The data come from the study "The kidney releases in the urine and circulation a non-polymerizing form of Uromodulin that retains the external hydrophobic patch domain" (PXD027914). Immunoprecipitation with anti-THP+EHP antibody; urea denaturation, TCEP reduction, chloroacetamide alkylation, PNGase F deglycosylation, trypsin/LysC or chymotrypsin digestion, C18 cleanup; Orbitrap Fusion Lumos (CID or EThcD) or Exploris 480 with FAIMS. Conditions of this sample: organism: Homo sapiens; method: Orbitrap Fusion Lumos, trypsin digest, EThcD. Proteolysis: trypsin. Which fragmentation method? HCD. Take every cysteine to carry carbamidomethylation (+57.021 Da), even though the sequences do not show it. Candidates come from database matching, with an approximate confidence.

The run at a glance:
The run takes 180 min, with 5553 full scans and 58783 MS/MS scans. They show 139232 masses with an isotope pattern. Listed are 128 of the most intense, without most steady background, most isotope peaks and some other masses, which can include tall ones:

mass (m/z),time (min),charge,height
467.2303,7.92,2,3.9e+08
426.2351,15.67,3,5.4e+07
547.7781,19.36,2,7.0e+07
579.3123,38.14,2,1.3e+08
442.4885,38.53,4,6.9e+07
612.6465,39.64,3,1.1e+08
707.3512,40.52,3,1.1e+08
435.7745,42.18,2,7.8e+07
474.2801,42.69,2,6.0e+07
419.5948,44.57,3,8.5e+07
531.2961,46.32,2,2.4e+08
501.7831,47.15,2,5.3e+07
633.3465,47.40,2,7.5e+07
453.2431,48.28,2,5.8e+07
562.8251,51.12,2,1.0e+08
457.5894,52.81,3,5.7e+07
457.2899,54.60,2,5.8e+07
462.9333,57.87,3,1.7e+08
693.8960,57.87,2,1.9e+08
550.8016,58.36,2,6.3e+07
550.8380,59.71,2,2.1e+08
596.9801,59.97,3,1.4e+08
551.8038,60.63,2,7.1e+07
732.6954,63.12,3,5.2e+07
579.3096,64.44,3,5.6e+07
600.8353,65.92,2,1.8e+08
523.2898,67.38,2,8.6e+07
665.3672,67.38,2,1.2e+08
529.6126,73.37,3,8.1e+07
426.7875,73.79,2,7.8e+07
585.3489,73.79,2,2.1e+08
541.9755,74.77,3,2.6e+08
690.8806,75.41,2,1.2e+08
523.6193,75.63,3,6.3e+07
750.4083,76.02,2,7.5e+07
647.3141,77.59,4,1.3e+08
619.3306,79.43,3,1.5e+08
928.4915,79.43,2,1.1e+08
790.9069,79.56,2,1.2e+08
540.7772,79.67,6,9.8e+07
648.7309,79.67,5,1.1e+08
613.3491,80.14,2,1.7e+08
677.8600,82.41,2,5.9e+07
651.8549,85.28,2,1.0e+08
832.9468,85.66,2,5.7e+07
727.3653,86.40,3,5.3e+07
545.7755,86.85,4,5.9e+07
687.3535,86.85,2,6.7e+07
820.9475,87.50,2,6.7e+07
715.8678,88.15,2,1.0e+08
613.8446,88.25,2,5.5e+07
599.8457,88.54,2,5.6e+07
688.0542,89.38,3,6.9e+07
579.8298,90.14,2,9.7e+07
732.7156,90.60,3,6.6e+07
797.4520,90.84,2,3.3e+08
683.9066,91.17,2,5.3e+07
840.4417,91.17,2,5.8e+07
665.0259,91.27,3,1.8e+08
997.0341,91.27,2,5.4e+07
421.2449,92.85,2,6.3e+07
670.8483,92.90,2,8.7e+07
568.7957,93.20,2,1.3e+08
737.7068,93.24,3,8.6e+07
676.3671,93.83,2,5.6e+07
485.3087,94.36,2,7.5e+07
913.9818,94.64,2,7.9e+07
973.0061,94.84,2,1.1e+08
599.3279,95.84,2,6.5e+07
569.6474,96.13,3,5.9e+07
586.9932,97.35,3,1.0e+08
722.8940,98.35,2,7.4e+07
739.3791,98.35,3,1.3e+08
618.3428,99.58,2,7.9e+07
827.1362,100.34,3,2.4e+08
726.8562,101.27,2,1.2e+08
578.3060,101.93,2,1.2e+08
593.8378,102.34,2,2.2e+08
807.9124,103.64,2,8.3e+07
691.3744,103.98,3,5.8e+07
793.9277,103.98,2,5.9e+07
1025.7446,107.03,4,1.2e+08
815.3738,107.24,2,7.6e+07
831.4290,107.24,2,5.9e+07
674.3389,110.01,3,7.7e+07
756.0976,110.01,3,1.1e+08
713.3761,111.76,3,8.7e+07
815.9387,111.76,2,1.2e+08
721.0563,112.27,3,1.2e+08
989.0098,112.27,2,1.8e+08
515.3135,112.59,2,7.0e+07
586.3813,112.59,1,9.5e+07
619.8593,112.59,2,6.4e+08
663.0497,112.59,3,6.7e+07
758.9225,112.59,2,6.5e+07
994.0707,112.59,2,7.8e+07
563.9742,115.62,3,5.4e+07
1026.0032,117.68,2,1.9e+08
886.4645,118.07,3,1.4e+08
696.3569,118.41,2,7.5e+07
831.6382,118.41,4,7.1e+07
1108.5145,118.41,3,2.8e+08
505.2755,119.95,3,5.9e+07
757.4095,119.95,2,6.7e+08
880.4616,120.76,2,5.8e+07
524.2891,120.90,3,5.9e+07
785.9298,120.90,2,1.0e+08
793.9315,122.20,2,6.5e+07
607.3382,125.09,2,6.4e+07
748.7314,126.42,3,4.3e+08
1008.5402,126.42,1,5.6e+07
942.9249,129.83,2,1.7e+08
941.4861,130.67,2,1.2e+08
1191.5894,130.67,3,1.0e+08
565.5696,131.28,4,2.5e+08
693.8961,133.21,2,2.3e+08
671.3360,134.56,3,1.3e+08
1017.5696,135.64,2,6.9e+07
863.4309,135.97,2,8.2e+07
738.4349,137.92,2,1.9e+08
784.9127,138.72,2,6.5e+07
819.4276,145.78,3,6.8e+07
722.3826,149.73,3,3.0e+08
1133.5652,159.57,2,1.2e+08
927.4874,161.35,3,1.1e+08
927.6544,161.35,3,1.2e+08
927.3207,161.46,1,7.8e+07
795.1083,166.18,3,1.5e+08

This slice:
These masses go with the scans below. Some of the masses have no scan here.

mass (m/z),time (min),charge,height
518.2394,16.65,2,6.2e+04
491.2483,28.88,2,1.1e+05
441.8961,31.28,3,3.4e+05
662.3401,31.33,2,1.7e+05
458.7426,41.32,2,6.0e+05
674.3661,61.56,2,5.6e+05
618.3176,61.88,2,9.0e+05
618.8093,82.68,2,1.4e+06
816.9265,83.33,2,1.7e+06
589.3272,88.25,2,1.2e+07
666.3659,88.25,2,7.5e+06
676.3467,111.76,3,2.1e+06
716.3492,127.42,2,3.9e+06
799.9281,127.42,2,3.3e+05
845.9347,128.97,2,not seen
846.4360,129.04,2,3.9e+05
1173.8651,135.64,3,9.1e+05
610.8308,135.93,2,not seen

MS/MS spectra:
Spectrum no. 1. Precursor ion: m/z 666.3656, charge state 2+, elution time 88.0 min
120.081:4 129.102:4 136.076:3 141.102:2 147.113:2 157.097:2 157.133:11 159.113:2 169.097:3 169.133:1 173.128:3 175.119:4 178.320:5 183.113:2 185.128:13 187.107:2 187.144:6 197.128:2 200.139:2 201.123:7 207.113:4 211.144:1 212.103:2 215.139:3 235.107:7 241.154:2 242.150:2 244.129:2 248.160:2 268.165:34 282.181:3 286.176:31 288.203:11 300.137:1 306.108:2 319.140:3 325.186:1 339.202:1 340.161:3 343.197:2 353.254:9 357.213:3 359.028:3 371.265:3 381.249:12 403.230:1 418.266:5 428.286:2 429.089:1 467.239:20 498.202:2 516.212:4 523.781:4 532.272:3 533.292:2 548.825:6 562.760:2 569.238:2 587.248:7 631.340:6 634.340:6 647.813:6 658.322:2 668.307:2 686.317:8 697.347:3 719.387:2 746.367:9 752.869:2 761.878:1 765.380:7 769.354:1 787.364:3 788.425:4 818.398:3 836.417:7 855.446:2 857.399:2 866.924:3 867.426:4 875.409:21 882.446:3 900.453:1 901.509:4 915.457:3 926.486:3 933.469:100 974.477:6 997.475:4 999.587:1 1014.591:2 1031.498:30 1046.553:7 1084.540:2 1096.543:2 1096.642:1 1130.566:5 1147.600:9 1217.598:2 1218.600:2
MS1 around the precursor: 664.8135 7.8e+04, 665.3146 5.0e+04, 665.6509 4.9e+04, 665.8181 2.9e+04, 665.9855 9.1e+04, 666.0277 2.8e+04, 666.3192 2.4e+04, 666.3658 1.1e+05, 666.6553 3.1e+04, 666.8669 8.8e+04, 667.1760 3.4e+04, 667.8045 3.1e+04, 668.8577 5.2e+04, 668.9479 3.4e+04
Rank 1: ALTLPAMTDAVTK - 99%
Peak assignments: 933.47 (y9) | 268.17 (b3-H2O) | 286.18 (b3) | 467.24 (y9++) | 185.13 (b2) | 381.25 (b4-H2O) | 157.13 (a2) | 1147.60 (y11) | 836.42 (y8) | 765.38 (y7) | 1046.55 (y10) | 587.25 (PAMTDA internal) | 201.12 (VT internal) | 634.34 (y6) | 187.14 (LT-CO internal) | 1130.57 (y11-NH3) | 418.27 (y4) | 129.10 (y1-H2O) | 516.21 (PAMTD internal) | 523.78 (y10++) | 173.13 (VT-CO internal) | 282.18 (LPA internal) | 169.10 (PA internal) | 915.46 (y9-H2O) | 215.14 (LT internal) | 147.11 (y1) | 197.13 (LT-H2O internal) | 533.29 (y5) | 248.16 (y2) | 141.10 (PA-CO internal) | 183.11 (VT-H2O internal) | 211.14 (LP internal) | 300.14 (PAM internal)

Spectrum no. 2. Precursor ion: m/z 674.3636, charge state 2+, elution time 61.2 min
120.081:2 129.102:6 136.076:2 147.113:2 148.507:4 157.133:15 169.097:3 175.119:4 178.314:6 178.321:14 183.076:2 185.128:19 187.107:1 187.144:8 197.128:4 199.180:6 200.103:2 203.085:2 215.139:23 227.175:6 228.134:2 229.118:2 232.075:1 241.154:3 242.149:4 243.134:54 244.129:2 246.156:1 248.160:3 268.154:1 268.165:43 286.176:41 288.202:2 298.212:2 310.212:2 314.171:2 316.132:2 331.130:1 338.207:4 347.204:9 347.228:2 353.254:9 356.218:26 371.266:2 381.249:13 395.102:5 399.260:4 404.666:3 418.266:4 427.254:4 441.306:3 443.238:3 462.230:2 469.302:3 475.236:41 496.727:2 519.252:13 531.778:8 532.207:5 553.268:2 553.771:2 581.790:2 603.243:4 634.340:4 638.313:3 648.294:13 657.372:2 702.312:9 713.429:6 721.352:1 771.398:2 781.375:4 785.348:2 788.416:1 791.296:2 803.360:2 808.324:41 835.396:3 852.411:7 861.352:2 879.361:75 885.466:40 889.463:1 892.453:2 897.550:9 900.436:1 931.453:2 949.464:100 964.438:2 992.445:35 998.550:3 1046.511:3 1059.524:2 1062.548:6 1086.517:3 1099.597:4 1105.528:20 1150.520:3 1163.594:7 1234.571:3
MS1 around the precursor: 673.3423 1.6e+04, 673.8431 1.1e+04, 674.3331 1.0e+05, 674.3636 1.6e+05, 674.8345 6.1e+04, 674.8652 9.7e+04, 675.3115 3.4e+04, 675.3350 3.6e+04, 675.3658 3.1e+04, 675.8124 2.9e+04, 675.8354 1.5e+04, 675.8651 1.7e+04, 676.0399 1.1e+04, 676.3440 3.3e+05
Compared with scan 1, the neutral mass is about 16.00 Da heavier. Shared peaks include that scan's b2, b3, y1, y2, y4 and y6. Moved by the same mass, divided by the ion's charge: scan 1's y7 to 781.38, y8 to 852.41, y9 to 949.46, y9++ to 475.24, y10 to 1062.55.
Rank 1: ALTLPAM(ox)TDAVTK - 99%
Peak assignments: 949.46 (y9) | 268.17 (b3-H2O) | 286.18 (b3) | 475.24 (y9++) | 885.47 (y9-CH4SO) | 185.13 (b2) | 157.13 (a2) | 381.25 (b4-H2O) | 531.78 (y10++) | 1163.59 (y11) | 852.41 (y8) | 1062.55 (y10) | 129.10 (y1-H2O) | 532.21 (PAM(ox)TD internal) | 781.38 (y7) | 603.24 (PAM(ox)TDA internal) | 634.34 (y6) | 399.26 (b4) | 418.27 (y4) | 1099.60 (y11-CH4SO) | 248.16 (y2) | 443.24 (y9-CH4SO++) | 998.55 (y10-CH4SO) | 316.13 (PAM(ox) internal) | 931.45 (y9-H2O) | 371.27 (a4) | 147.11 (y1) | 347.23 (y3) | 788.42 (y8-CH4SO)

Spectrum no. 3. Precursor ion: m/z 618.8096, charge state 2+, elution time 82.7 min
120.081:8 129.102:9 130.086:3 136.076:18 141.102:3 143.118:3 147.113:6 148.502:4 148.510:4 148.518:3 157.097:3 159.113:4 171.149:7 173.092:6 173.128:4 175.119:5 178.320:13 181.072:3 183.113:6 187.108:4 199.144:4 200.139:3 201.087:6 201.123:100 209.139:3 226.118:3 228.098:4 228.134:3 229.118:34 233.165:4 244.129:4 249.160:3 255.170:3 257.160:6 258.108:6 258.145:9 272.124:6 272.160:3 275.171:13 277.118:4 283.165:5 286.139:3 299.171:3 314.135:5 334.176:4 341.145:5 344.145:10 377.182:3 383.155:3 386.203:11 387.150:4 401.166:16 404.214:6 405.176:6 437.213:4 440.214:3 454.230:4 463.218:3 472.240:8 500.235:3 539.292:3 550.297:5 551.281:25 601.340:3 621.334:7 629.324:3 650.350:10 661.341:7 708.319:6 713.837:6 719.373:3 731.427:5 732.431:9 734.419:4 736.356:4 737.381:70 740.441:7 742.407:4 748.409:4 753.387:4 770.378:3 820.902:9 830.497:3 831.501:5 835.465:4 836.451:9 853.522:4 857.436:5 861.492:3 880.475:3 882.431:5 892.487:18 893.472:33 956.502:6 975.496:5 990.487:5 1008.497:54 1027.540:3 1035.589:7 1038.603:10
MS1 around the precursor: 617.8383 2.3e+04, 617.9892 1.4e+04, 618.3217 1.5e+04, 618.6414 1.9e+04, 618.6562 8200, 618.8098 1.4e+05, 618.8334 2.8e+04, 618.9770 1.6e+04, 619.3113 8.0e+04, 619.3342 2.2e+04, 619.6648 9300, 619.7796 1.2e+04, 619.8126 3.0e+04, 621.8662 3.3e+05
Rank 1: DLDGVSVFEQK - 99%
Peak assignments: 201.12 (a2) | 737.38 (y6) | 1008.50 (y9) | 229.12 (b2) | 893.47 (y8) | 551.28 (y4) | 401.17 (b4) | 275.17 (y2) | 386.20 (y3-H2O) | 344.15 (b3) | 650.35 (y5) | 129.10 (y1-H2O) | 836.45 (y7) | 258.15 (y2-NH3) | 120.08 (F immonium) | 472.24 (a5) | 404.21 (y3) | 147.11 (y1) | 405.18 (FEQ internal) | 272.12 (DGV internal) | 257.16 (y2-H2O) | 258.11 (EQ internal) | 990.49 (y9-H2O) | 187.11 (VS internal) | 277.12 (FE internal) | 334.18 (SVF internal) | 159.11 (VS-CO internal) | 244.13 (GVS internal) | 286.14 (LDG internal) | 463.22 (SVFE internal) | 157.10 (GV internal) | 383.16 (b4-H2O) | 719.37 (y6-H2O) | 130.09 (y1-NH3) | 500.24 (b5) | 226.12 (GVS-H2O internal)

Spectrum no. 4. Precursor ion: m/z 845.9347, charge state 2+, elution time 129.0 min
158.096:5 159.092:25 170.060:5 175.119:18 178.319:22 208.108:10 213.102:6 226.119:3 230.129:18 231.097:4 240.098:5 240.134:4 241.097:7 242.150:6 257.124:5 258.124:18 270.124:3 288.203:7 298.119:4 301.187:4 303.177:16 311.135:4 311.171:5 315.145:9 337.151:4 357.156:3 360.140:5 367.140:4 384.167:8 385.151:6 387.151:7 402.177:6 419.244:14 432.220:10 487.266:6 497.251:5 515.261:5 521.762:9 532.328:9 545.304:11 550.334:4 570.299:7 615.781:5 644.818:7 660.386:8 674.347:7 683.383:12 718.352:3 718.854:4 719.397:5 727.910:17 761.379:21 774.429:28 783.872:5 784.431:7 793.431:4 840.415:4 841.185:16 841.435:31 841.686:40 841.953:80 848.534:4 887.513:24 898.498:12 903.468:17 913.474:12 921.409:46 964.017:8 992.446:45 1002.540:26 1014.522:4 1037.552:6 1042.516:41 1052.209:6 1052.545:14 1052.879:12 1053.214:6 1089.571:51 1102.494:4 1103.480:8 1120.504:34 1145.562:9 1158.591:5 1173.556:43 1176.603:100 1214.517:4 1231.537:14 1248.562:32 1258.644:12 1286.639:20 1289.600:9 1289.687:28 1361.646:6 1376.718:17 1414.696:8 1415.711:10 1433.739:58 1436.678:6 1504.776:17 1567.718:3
Rank 1: WAGSLSSDINQLMLR - 99%
Peak assignments: 1176.60 (y10) | 1433.74 (y13) | 1089.57 (y9) | 774.43 (y6) | 1289.69 (y11) | 1002.54 (y8) | 159.09 (W immonium) | 887.51 (y7) | 175.12 (y1) | 258.12 (b2) | 230.13 (a2) | 1376.72 (y12) | 1504.78 (y14) | 419.24 (y3) | 532.33 (y4) | 315.15 (b3) | 660.39 (y5) | 384.17 (b4-H2O) | 288.20 (y2) | 402.18 (b4) | 487.27 (a5) | 497.25 (b5-H2O) | 1158.59 (y10-H2O) | 515.26 (b5)
Probable co-eluting peptide: GREVQITEEMIQQACSELEQR (3+), giving 303.18 (y2) | 432.22 (y3) | 545.30 (y4) | 570.30 (b5) | 674.35 (y5) | 683.38 (b6) | 761.38 (y6) | 784.43 (b7) | 913.47 (b8) | 921.41 (y7) | 992.45 (y8) | 1042.52 (b9) | 1120.50 (y9) | 1173.56 (b10) | 1248.56 (y10) | 1286.64 (b11) | 1361.65 (y11) | 1414.70 (b12)

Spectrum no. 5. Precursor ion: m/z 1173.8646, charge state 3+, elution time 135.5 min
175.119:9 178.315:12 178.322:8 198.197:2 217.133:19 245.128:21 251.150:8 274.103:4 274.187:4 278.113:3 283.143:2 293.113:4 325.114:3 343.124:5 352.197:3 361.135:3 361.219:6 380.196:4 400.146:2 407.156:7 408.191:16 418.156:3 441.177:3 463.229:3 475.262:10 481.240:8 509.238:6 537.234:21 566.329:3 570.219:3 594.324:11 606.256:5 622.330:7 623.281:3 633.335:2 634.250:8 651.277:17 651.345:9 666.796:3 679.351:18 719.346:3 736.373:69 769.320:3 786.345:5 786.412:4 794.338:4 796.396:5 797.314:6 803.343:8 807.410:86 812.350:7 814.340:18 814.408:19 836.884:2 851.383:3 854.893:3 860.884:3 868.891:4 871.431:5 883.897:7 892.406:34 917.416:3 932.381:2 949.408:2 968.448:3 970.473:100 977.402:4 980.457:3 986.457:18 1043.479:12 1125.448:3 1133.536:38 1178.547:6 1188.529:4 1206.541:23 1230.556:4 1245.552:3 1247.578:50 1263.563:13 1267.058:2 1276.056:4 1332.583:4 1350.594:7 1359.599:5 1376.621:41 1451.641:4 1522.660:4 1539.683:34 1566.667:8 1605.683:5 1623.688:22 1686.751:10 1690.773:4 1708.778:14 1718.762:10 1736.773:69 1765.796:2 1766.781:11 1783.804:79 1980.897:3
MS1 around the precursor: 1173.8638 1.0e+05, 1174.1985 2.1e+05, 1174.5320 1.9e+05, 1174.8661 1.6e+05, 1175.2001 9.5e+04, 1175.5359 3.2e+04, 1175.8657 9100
Rank 1: LHTELGYGDGYGSTDGLPFYENYYAGGFNSVR - 98%
Peak assignments: 970.47 (y9) | 807.41 (y8) | 1783.80 (y15) | 736.37 (y7) | 1736.77 (b17) | 1247.58 (y11) | 1376.62 (y12) | 1133.54 (y10) | 1539.68 (y13) | 892.41 (y15++) | 1206.54 (b11) | 1623.69 (b16) | 245.13 (PF internal) | 537.23 (PFYE internal) | 217.13 (PF-CO internal) | 814.41 (b7) | 986.46 (b9) | 814.34 (PFYENY internal) | 679.35 (y6) | 651.28 (PFYEN internal) | 408.19 (PFY internal) | 1708.78 (a17) | 1263.56 (b12) | 1043.48 (b10) | 594.32 (b5) | 1766.78 (y15-NH3) | 1718.76 (b17-H2O) | 1686.75 (y14) | 475.26 (y4) | 175.12 (y1) | 651.35 (b6) | 251.15 (b2) | 1566.67 (b15) | 481.24 (b4) | 803.34 (b16-H2O++) | 883.90 (y15-NH3++) | 812.35 (b16++) | 622.33 (y5) | 1350.59 (b13) | 407.16 (YEN internal) | 1178.55 (a11) | 361.22 (y3) | 871.43 (b8) | 1359.60 (y12-NH3) | 796.40 (b7-H2O) | 1605.68 (b16-H2O) | 293.11 (YE internal) | 274.10 (TDG internal) | 1522.66 (y13-NH3) | 786.41 (a7) | 274.19 (y2) | 868.89 (b17++) | 1188.53 (b11-H2O) | 1332.58 (b13-H2O) | 1230.56 (y11-NH3) | 1451.64 (b14) | 361.14 (GSTD internal) | 570.22 (YENY internal) | 463.23 (b4-H2O) | 278.11 (NY internal) | 1245.55 (b12-H2O) | 917.42 (b18++) | 566.33 (a5) | 352.20 (b3) | 666.80 (b13-H2O++) | 968.45 (b9-H2O) | 623.28 (b12-H2O++) | 441.18 (NYY internal) | 1980.90 (b19) | 719.35 (y7-NH3) | 633.34 (b6-H2O) | 1765.80 (y15-H2O)

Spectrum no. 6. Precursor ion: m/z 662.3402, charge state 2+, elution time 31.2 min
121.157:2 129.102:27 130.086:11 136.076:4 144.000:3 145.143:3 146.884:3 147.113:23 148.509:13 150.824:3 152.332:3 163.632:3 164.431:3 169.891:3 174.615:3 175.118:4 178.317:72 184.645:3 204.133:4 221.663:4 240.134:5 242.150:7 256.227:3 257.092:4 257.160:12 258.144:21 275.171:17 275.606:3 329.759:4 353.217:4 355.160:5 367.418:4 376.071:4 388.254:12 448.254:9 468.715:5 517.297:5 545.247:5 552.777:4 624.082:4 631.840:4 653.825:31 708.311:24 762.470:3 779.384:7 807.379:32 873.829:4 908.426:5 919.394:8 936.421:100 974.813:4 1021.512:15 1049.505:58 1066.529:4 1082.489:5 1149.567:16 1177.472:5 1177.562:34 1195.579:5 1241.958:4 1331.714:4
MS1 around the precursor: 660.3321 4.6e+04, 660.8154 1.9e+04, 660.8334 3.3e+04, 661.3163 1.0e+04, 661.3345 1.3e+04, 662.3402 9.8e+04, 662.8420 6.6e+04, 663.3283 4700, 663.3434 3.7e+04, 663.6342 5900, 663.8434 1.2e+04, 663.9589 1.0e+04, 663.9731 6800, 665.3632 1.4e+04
Rank 1: REQMYVELQK - 95%
Peak assignments: 936.42 (b7) | 1049.51 (b8) | 1177.56 (b9) | 807.38 (b6) | 653.83 (prec-NH3++) | 129.10 (y1-H2O) | 708.31 (b5) | 147.11 (y1) | 258.14 (y2-NH3) | 275.17 (y2) | 1149.57 (y9-H2O) | 1021.51 (a8) | 388.25 (y3) | 257.16 (y2-H2O) | 130.09 (y1-NH3) | 919.39 (b7-NH3) | 779.38 (a6) | 242.15 (LQ internal) | 545.25 (b4) | 468.72 (b7++) | 517.30 (y4) | 908.43 (a7) | 136.08 (Y immonium)

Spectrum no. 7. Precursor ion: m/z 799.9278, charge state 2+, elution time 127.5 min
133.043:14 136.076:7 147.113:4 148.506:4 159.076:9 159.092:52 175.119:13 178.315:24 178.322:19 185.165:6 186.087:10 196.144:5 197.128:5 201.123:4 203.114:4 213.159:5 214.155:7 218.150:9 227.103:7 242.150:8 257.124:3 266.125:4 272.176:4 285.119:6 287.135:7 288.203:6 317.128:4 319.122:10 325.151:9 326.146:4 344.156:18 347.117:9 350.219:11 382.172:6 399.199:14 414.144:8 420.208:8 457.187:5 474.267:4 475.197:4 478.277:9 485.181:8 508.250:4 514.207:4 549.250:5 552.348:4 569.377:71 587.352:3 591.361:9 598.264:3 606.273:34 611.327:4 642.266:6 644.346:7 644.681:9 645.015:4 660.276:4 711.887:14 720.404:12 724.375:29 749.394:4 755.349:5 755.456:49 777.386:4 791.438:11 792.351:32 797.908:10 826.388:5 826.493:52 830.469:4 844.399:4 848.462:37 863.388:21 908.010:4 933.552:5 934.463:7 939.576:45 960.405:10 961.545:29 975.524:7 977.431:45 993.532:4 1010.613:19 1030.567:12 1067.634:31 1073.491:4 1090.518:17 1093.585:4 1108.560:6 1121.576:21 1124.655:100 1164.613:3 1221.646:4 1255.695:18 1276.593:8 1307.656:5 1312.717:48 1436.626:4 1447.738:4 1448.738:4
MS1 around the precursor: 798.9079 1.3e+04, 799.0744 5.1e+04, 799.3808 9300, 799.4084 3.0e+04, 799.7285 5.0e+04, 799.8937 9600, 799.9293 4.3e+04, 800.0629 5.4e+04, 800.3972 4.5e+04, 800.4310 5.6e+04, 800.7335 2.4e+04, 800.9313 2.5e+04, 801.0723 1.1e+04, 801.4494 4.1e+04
Rank 1: SAQGMGGALAWPALLR - 99%
Peak assignments: 1124.66 (y11) | 569.38 (y5) | 826.49 (y7) | 159.09 (W immonium) | 755.46 (y6) | 1312.72 (y13) | 939.58 (y8) | 1067.63 (y10) | 1010.61 (y9) | 1255.70 (y12) | 344.16 (b4) | 175.12 (y1) | 186.09 (QG internal) | 159.08 (b2) | 242.15 (GAL internal) | 287.14 (b3) | 642.27 (b8-H2O) | 288.20 (y2) | 755.35 (b9-H2O) | 826.39 (b10-H2O) | 457.19 (b5-H2O) | 552.35 (y5-NH3) | 514.21 (b6-H2O) | 844.40 (b10) | 317.13 (QGM internal) | 475.20 (b5) | 326.15 (b4-H2O) | 660.28 (b8) | 257.12 (AQG internal)
Probable co-eluting peptide: VIHQLEAGICWINAWGESDAK (3+), giving 147.11 (y1) | 213.16 (b2) | 218.15 (y2) | 350.22 (b3) | 420.21 (y4) | 478.28 (b4) | 549.25 (y5) | 591.36 (b5) | 606.27 (y6) | 720.40 (b6) | 791.44 (b7) | 792.35 (y7) | 848.46 (b8) | 863.39 (y8) | 961.55 (b9) | 977.43 (y9) | 1090.52 (y10) | 1121.58 (b10) | 1276.59 (y11) | 1307.66 (b11) | 1436.63 (y12)

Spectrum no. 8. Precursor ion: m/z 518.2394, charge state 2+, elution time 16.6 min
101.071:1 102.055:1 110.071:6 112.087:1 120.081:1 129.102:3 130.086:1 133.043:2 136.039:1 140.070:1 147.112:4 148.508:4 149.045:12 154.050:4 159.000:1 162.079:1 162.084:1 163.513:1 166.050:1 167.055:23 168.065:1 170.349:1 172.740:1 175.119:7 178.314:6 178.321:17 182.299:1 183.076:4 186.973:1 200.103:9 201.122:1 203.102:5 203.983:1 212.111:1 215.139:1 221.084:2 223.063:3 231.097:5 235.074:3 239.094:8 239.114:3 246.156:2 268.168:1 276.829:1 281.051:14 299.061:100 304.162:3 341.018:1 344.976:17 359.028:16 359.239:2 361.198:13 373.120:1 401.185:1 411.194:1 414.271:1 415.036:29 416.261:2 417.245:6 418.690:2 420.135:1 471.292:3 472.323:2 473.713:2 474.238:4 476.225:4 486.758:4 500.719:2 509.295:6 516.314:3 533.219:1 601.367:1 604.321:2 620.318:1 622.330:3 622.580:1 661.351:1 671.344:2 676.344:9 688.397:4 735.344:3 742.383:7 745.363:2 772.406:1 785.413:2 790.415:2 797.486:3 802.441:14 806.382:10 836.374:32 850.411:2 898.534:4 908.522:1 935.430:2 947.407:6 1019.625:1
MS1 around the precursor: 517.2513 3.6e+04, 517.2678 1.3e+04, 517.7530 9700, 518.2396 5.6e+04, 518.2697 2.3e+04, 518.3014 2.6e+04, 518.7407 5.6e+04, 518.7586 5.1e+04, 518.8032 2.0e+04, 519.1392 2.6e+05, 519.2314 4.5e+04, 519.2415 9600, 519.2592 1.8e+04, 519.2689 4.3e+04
Rank 1: AQCCVLER - 99%
Peak assignments: 836.37 (y6) | 676.34 (y5) | 200.10 (b2) | 175.12 (y1) | 947.41 (y7-NH3) | 417.25 (y3) | 183.08 (b2-NH3) | 516.31 (y4) | 304.16 (y2) | 418.69 (y6++) | 133.04 (C(cam) immonium) | 473.71 (y7-H2O++) | 101.07 (Q immonium) | 102.06 (E immonium) | 112.09 (R-NH3 immonium)

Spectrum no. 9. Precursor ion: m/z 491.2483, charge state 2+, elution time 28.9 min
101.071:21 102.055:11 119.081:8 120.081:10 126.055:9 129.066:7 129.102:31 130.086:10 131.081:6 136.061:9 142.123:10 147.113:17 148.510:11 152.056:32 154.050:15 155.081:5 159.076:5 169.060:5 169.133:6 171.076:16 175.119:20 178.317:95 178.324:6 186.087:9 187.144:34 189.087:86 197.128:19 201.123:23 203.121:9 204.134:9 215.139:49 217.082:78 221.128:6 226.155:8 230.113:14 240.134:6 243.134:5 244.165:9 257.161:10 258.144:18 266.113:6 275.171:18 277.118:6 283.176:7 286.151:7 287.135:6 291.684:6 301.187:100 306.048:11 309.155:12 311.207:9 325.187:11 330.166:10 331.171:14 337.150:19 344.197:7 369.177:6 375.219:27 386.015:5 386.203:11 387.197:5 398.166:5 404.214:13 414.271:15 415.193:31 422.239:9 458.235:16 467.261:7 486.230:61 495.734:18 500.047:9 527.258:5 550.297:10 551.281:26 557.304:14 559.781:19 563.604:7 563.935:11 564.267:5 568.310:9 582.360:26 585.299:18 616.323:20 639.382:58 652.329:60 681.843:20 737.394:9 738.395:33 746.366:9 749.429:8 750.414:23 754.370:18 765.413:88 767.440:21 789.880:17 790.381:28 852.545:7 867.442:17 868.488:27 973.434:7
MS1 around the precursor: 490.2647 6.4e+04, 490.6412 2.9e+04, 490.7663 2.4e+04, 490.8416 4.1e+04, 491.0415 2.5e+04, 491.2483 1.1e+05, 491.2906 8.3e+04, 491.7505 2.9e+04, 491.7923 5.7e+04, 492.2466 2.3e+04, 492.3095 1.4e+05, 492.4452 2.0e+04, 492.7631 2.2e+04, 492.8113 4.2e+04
Rank 1: SELTFEQK - 99%
Peak assignments: 765.41 (y6) | 189.09 (a2) | 217.08 (b2) | 652.33 (y5) | 129.10 (y1-H2O) | 551.28 (y4) | 101.07 (Q immonium) | 275.17 (y2) | 258.14 (y2-NH3) | 147.11 (y1) | 404.21 (y3) | 386.20 (y3-H2O) | 102.06 (E immonium) | 257.16 (y2-H2O) | 330.17 (b3) | 130.09 (y1-NH3) | 120.08 (F immonium)
Probable co-eluting peptide: ITQGPALPGK (2+), giving 204.13 (y2) | 215.14 (b2) | 301.19 (y3) | 414.27 (y4) | 568.31 (b6) | 582.36 (y6) | 639.38 (y7) | 767.44 (y8) | 868.49 (y9)

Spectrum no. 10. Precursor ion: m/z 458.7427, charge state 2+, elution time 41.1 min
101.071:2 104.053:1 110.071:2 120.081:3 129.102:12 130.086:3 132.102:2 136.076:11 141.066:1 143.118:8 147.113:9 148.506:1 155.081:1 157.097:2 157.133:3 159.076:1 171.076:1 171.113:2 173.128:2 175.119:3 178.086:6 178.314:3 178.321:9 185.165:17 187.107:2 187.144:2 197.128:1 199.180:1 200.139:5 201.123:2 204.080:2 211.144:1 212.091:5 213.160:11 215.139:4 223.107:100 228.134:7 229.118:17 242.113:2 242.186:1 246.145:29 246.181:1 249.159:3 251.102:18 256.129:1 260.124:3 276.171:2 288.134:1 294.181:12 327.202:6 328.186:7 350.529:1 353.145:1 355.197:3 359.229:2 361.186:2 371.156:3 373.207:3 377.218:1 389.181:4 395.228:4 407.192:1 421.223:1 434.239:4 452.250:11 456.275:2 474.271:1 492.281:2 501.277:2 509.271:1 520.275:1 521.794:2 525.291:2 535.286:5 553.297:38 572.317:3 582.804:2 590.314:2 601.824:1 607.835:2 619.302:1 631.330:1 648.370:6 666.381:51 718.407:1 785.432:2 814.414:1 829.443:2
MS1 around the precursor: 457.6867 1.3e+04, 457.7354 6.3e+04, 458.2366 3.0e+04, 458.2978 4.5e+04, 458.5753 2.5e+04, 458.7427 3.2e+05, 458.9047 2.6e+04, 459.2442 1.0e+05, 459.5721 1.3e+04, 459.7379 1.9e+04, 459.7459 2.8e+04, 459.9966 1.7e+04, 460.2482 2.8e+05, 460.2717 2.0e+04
Rank 1: SYITGTFK - 99%
Peak assignments: 223.11 (a2) | 666.38 (y6) | 553.30 (y5) | 251.10 (b2) | 129.10 (y1-H2O) | 294.18 (y2) | 136.08 (Y immonium) | 452.25 (y4) | 147.11 (y1) | 648.37 (y6-H2O) | 535.29 (y5-H2O) | 215.14 (IT internal) | 395.23 (y3) | 434.24 (y4-H2O) | 120.08 (F immonium) | 130.09 (y1-NH3) | 260.12 (TGT internal) | 373.21 (ITGT internal) | 829.44 (y7) | 276.17 (y2-H2O) | 187.14 (IT-CO internal) | 242.11 (TGT-H2O internal) | 407.19 (TGTF internal) | 197.13 (IT-H2O internal) | 159.08 (TG internal) | 377.22 (y3-H2O) | 141.07 (TG-H2O internal)

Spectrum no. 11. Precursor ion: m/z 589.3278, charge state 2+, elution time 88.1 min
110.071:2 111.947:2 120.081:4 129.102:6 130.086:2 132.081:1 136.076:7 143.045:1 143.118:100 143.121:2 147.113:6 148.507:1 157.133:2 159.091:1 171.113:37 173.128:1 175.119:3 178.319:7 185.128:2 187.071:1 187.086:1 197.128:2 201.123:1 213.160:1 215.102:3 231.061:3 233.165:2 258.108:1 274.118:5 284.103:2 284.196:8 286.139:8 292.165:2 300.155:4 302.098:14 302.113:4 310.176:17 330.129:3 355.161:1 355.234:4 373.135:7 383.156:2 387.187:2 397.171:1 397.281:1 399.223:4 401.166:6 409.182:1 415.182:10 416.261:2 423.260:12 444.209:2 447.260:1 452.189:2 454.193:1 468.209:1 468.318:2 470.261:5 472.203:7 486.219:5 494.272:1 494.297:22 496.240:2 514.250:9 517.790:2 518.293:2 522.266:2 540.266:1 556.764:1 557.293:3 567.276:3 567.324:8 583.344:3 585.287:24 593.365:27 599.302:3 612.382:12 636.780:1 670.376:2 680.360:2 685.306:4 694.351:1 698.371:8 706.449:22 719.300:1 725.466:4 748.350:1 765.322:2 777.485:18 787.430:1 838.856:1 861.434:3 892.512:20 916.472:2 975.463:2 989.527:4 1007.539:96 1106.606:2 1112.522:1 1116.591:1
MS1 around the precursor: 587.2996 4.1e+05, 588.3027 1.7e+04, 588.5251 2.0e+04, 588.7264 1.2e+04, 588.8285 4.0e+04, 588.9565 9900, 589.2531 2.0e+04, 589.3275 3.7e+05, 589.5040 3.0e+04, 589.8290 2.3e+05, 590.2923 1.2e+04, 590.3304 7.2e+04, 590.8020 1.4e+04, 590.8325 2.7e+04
Rank 1: AVDDAIVALYK - 99%
Peak assignments: 143.12 (a2) | 1007.54 (y9) | 171.11 (b2) | 593.37 (y5) | 585.29 (b6) | 706.45 (y6) | 494.30 (y4) | 892.51 (y8) | 777.49 (y7) | 310.18 (y2) | 302.10 (DDA internal) | 423.26 (y3) | 415.18 (DDAI internal) | 284.20 (AIV internal) | 286.14 (b3) | 472.20 (b5) | 136.08 (Y immonium) | 401.17 (b4) | 147.11 (y1) | 129.10 (y1-H2O) | 355.23 (AIVA internal) | 399.22 (DAIV internal) | 989.53 (y9-H2O) | 300.16 (DAI internal) | 231.06 (DD internal) | 215.10 (VD internal) | 330.13 (VDD internal) | 567.28 (b6-H2O) | 557.29 (a6) | 130.09 (y1-NH3) | 185.13 (AI internal) | 1106.61 (y10) | 292.17 (y2-H2O) | 444.21 (a5) | 383.16 (b4-H2O) | 157.13 (AI-CO internal) | 397.28 (IVAL internal) | 187.07 (DA internal) | 454.19 (b5-H2O) | 213.16 (IV internal) | 447.26 (VALY internal)

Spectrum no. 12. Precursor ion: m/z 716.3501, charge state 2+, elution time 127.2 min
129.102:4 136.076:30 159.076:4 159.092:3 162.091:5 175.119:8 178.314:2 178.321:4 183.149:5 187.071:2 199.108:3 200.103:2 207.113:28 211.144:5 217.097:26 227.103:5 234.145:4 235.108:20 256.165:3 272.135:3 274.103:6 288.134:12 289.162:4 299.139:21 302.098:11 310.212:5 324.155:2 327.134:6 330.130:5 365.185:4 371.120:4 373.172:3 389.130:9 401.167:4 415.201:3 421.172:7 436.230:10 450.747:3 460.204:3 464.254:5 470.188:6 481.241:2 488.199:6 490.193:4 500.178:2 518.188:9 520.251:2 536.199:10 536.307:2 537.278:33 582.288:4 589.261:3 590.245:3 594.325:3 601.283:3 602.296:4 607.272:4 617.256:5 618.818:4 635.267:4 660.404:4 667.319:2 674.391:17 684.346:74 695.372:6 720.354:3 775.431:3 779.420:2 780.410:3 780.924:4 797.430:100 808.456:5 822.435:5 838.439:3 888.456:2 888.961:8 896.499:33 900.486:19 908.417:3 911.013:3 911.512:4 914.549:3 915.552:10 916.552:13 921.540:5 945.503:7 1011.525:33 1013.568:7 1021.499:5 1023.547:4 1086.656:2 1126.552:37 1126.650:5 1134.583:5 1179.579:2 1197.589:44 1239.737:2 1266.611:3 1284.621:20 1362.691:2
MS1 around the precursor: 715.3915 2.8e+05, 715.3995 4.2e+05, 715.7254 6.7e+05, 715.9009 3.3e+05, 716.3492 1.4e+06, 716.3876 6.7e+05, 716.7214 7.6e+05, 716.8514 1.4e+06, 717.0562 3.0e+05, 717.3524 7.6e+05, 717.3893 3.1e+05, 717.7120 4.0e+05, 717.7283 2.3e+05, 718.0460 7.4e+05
Rank 1: unknown
A peptide near this m/z would explain some peaks: YYTLTEHLILPEPIVMSK (3+), giving 234.15 (y2) | 327.13 (b2) | 365.19 (y3) | 464.25 (y4) | 674.39 (y6) | 900.49 (y8) | 908.42 (b7) | 1013.57 (y9) | 1021.50 (b8) | 1126.65 (y10) | 1134.58 (b9) | 1239.74 (y11)

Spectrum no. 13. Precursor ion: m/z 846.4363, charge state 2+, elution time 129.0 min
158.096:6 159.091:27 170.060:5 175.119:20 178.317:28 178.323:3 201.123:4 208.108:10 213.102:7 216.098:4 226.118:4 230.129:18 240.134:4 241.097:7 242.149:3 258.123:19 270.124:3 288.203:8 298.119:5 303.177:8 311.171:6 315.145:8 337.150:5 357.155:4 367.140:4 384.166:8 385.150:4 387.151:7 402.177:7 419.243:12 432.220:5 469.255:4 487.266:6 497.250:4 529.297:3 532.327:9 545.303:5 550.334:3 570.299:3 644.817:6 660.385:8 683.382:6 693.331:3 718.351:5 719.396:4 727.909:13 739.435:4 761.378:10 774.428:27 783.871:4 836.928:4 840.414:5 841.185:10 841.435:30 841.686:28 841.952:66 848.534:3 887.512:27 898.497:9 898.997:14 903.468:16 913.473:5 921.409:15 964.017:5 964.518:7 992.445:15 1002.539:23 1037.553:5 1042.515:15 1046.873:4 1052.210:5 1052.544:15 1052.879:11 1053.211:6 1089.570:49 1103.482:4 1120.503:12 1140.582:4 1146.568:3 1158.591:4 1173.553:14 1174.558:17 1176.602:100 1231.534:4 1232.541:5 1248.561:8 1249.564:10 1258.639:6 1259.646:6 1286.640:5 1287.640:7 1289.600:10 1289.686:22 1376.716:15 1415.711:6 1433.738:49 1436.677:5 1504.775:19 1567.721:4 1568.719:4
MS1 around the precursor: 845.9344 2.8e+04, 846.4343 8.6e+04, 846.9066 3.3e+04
Rank 1: WAGSLSSDINQLMLR isolated at M+1 - 99%
Peak assignments: 1176.60 (y10) | 1433.74 (y13) | 1089.57 (y9) | 774.43 (y6) | 887.51 (y7) | 159.09 (W immonium) | 1002.54 (y8) | 1289.69 (y11) | 175.12 (y1) | 258.12 (b2) | 1504.78 (y14) | 230.13 (a2) | 1376.72 (y12) | 419.24 (y3) | 532.33 (y4) | 384.17 (b4-H2O) | 288.20 (y2) | 315.15 (b3) | 660.39 (y5) | 402.18 (b4) | 1158.59 (y10-H2O) | 216.10 (AGS internal) | 497.25 (b5-H2O) | 201.12 (SL internal) | 836.93 (prec-H2O++) | 242.15 (QL internal)

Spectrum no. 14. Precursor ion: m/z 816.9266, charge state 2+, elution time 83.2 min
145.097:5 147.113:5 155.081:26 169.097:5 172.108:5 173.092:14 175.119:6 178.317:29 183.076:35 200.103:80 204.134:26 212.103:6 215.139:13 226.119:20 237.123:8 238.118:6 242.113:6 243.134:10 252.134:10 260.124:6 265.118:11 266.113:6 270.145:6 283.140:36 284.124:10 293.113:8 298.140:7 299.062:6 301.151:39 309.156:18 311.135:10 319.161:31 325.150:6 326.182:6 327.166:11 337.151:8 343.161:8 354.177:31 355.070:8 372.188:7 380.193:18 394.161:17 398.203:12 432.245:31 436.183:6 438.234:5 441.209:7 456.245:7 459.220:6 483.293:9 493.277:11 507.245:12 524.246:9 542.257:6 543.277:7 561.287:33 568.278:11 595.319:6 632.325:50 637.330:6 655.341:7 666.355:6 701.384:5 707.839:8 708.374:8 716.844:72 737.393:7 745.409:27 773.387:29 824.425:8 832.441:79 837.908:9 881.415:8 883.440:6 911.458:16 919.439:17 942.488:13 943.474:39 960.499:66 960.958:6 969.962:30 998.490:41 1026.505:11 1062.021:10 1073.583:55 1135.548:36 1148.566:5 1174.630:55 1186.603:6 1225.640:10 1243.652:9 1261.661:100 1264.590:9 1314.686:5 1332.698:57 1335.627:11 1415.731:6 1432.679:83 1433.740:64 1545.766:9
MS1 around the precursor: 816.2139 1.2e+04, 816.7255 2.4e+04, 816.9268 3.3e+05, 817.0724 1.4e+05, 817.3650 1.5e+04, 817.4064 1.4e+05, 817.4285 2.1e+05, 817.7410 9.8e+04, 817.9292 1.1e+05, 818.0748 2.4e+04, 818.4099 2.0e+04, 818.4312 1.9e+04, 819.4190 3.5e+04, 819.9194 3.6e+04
Rank 1: AQTASTLQSLAELDGK - 99%
Peak assignments: 1261.66 (y12) | 200.10 (b2) | 832.44 (y8) | 960.50 (y9) | 1433.74 (y14) | 1332.70 (y13) | 1073.58 (y10) | 1174.63 (y11) | 632.33 (y6) | 301.15 (b3) | 943.47 (y9-NH3) | 283.14 (b3-H2O) | 183.08 (b2-NH3) | 561.29 (y5) | 319.16 (y3) | 432.25 (y4) | 354.18 (b4-H2O) | 745.41 (y7) | 204.13 (y2) | 173.09 (TA internal) | 215.14 (TL internal) | 942.49 (y9-H2O) | 243.13 (EL internal) | 284.12 (b3-NH3) | 1243.65 (y12-H2O) | 708.37 (y14-H2O++) | 372.19 (b4) | 441.21 (b5-H2O) | 543.28 (y5-H2O) | 655.34 (b7-H2O) | 542.26 (b6-H2O) | 242.11 (TAS-H2O internal) | 459.22 (b5) | 1415.73 (y14-H2O) | 260.12 (TAS internal) | 172.11 (a2) | 147.11 (y1) | 1314.69 (b13) | 145.10 (TA-CO internal)
Probable co-eluting peptide: GPATAITYELPAEHSSSAAFTATR (3+), giving 155.08 (b2) | 175.12 (y1) | 226.12 (b3) | 327.17 (b4) | 398.20 (b5) | 595.32 (y5) | 666.36 (y6) | 737.39 (y7) | 824.43 (y8) | 911.46 (y9) | 998.49 (y10) | 1135.55 (y11) | 1264.59 (y12) | 1335.63 (y13) | 1432.68 (y14) | 1545.77 (y15)

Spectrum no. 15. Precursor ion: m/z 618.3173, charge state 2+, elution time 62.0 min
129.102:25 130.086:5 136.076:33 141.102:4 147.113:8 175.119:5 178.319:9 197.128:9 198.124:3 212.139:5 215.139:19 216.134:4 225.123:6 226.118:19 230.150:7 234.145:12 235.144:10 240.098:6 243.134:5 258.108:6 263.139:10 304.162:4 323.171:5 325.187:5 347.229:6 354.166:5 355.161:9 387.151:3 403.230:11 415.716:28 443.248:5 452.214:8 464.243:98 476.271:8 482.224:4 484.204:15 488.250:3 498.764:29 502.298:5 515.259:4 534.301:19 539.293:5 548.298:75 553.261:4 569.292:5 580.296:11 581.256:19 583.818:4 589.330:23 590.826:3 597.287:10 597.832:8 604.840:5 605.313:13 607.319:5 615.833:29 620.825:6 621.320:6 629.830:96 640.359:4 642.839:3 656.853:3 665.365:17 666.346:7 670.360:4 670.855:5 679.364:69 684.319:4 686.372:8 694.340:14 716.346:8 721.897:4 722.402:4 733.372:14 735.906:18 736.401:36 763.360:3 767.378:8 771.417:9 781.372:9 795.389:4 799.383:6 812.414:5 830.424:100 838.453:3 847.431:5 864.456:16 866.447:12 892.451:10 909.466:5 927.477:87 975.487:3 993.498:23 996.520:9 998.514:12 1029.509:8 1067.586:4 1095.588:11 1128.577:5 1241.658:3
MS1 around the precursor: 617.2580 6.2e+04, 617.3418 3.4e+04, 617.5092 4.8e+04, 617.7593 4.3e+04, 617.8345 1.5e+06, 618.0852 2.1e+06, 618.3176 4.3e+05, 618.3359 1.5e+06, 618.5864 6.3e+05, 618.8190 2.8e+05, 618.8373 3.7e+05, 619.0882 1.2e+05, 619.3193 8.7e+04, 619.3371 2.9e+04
Rank 1: EIEQFSVVER - 90%
Peak assignments: 736.40 (y6) | 993.50 (y8) | 589.33 (y5) | 215.14 (a2) | 864.46 (y7) | 403.23 (y3) | 225.12 (b2-H2O) | 502.30 (y4) | 354.17 (b3-H2O) | 175.12 (y1) | 847.43 (y7-NH3) | 243.13 (b2) | 304.16 (y2) | 482.22 (b4-H2O) | 975.49 (y8-H2O) | 488.25 (y8-H2O++)

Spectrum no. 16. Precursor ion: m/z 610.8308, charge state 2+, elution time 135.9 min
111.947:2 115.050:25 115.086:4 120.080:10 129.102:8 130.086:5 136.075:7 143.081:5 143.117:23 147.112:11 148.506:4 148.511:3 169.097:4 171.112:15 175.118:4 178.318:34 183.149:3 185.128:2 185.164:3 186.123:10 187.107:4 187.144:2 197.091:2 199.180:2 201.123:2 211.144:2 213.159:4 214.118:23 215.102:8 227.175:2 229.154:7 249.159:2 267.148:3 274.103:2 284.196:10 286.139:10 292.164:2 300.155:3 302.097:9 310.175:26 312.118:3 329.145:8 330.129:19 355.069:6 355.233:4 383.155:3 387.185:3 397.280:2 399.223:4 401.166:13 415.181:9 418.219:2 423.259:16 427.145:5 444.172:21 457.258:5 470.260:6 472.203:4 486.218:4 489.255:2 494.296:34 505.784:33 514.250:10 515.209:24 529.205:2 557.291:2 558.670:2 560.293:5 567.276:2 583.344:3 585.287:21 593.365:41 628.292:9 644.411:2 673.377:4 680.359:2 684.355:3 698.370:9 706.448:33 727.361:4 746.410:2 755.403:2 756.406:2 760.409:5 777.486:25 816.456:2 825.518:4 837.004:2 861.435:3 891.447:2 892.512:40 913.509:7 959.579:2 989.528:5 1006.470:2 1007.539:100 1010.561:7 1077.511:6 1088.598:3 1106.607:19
Relative to scan 11, this peptide measures about 43.01 Da heavier. The peaks in common include that scan's y3, y4, y5, y6, y7, y8, y9 and y10. Moved by the same mass: that scan's b2 to 214.12, b3 to 329.15, b4 to 444.17, b5 to 515.21, b6 to 628.29.
Rank 1: (carb)-AVDDAIVALYK - 80%
Peak assignments: 1007.54 (y9) | 593.37 (y5) | 892.51 (y8) | 494.30 (y4) | 706.45 (y6) | 310.18 (y2) | 777.49 (y7) | 115.05 (b1) | 515.21 (b5) | 214.12 (b2) | 143.12 (VA-CO internal) | 444.17 (b4) | 1106.61 (y10) | 330.13 (VDD internal) | 423.26 (y3) | 171.11 (VA internal) | 401.17 (VDDA internal) | 147.11 (y1) | 284.20 (AIV internal) | 186.12 (a2) | 415.18 (DDAI internal) | 302.10 (DDA internal) | 628.29 (b6) | 329.15 (b3) | 215.10 (VD internal) | 129.10 (y1-H2O) | 136.08 (Y immonium) | 130.09 (y1-NH3) | 989.53 (y9-H2O) | 399.22 (DAIV internal) | 355.23 (AIVA internal) | 187.11 (VD-CO internal) | 213.16 (IV internal) | 727.36 (b7) | 300.16 (DAI internal) | 185.16 (IV-CO internal) | 1088.60 (y10-H2O) | 185.13 (AI internal) | 292.16 (y2-H2O) | 397.28 (IVAL internal)

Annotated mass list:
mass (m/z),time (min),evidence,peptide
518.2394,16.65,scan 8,AQCCVLER
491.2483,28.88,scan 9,SELTFEQK
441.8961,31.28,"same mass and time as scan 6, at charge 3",REQMYVELQK
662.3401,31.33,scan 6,REQMYVELQK
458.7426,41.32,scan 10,SYITGTFK
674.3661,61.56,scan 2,ALTLPAM(ox)TDAVTK
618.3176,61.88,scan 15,EIEQFSVVER
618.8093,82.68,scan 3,DLDGVSVFEQK
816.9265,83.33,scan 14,AQTASTLQSLAELDGK
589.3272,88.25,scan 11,AVDDAIVALYK
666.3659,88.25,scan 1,ALTLPAMTDAVTK
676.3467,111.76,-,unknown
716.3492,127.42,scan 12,unknown
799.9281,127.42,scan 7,SAQGMGGALAWPALLR
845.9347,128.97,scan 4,WAGSLSSDINQLMLR
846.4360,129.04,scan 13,WAGSLSSDINQLMLR isolated at M+1
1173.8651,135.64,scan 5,LHTELGYGDGYGSTDGLPFYENYYAGGFNSVR
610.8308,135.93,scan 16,(carb)-AVDDAIVALYK (uncertain)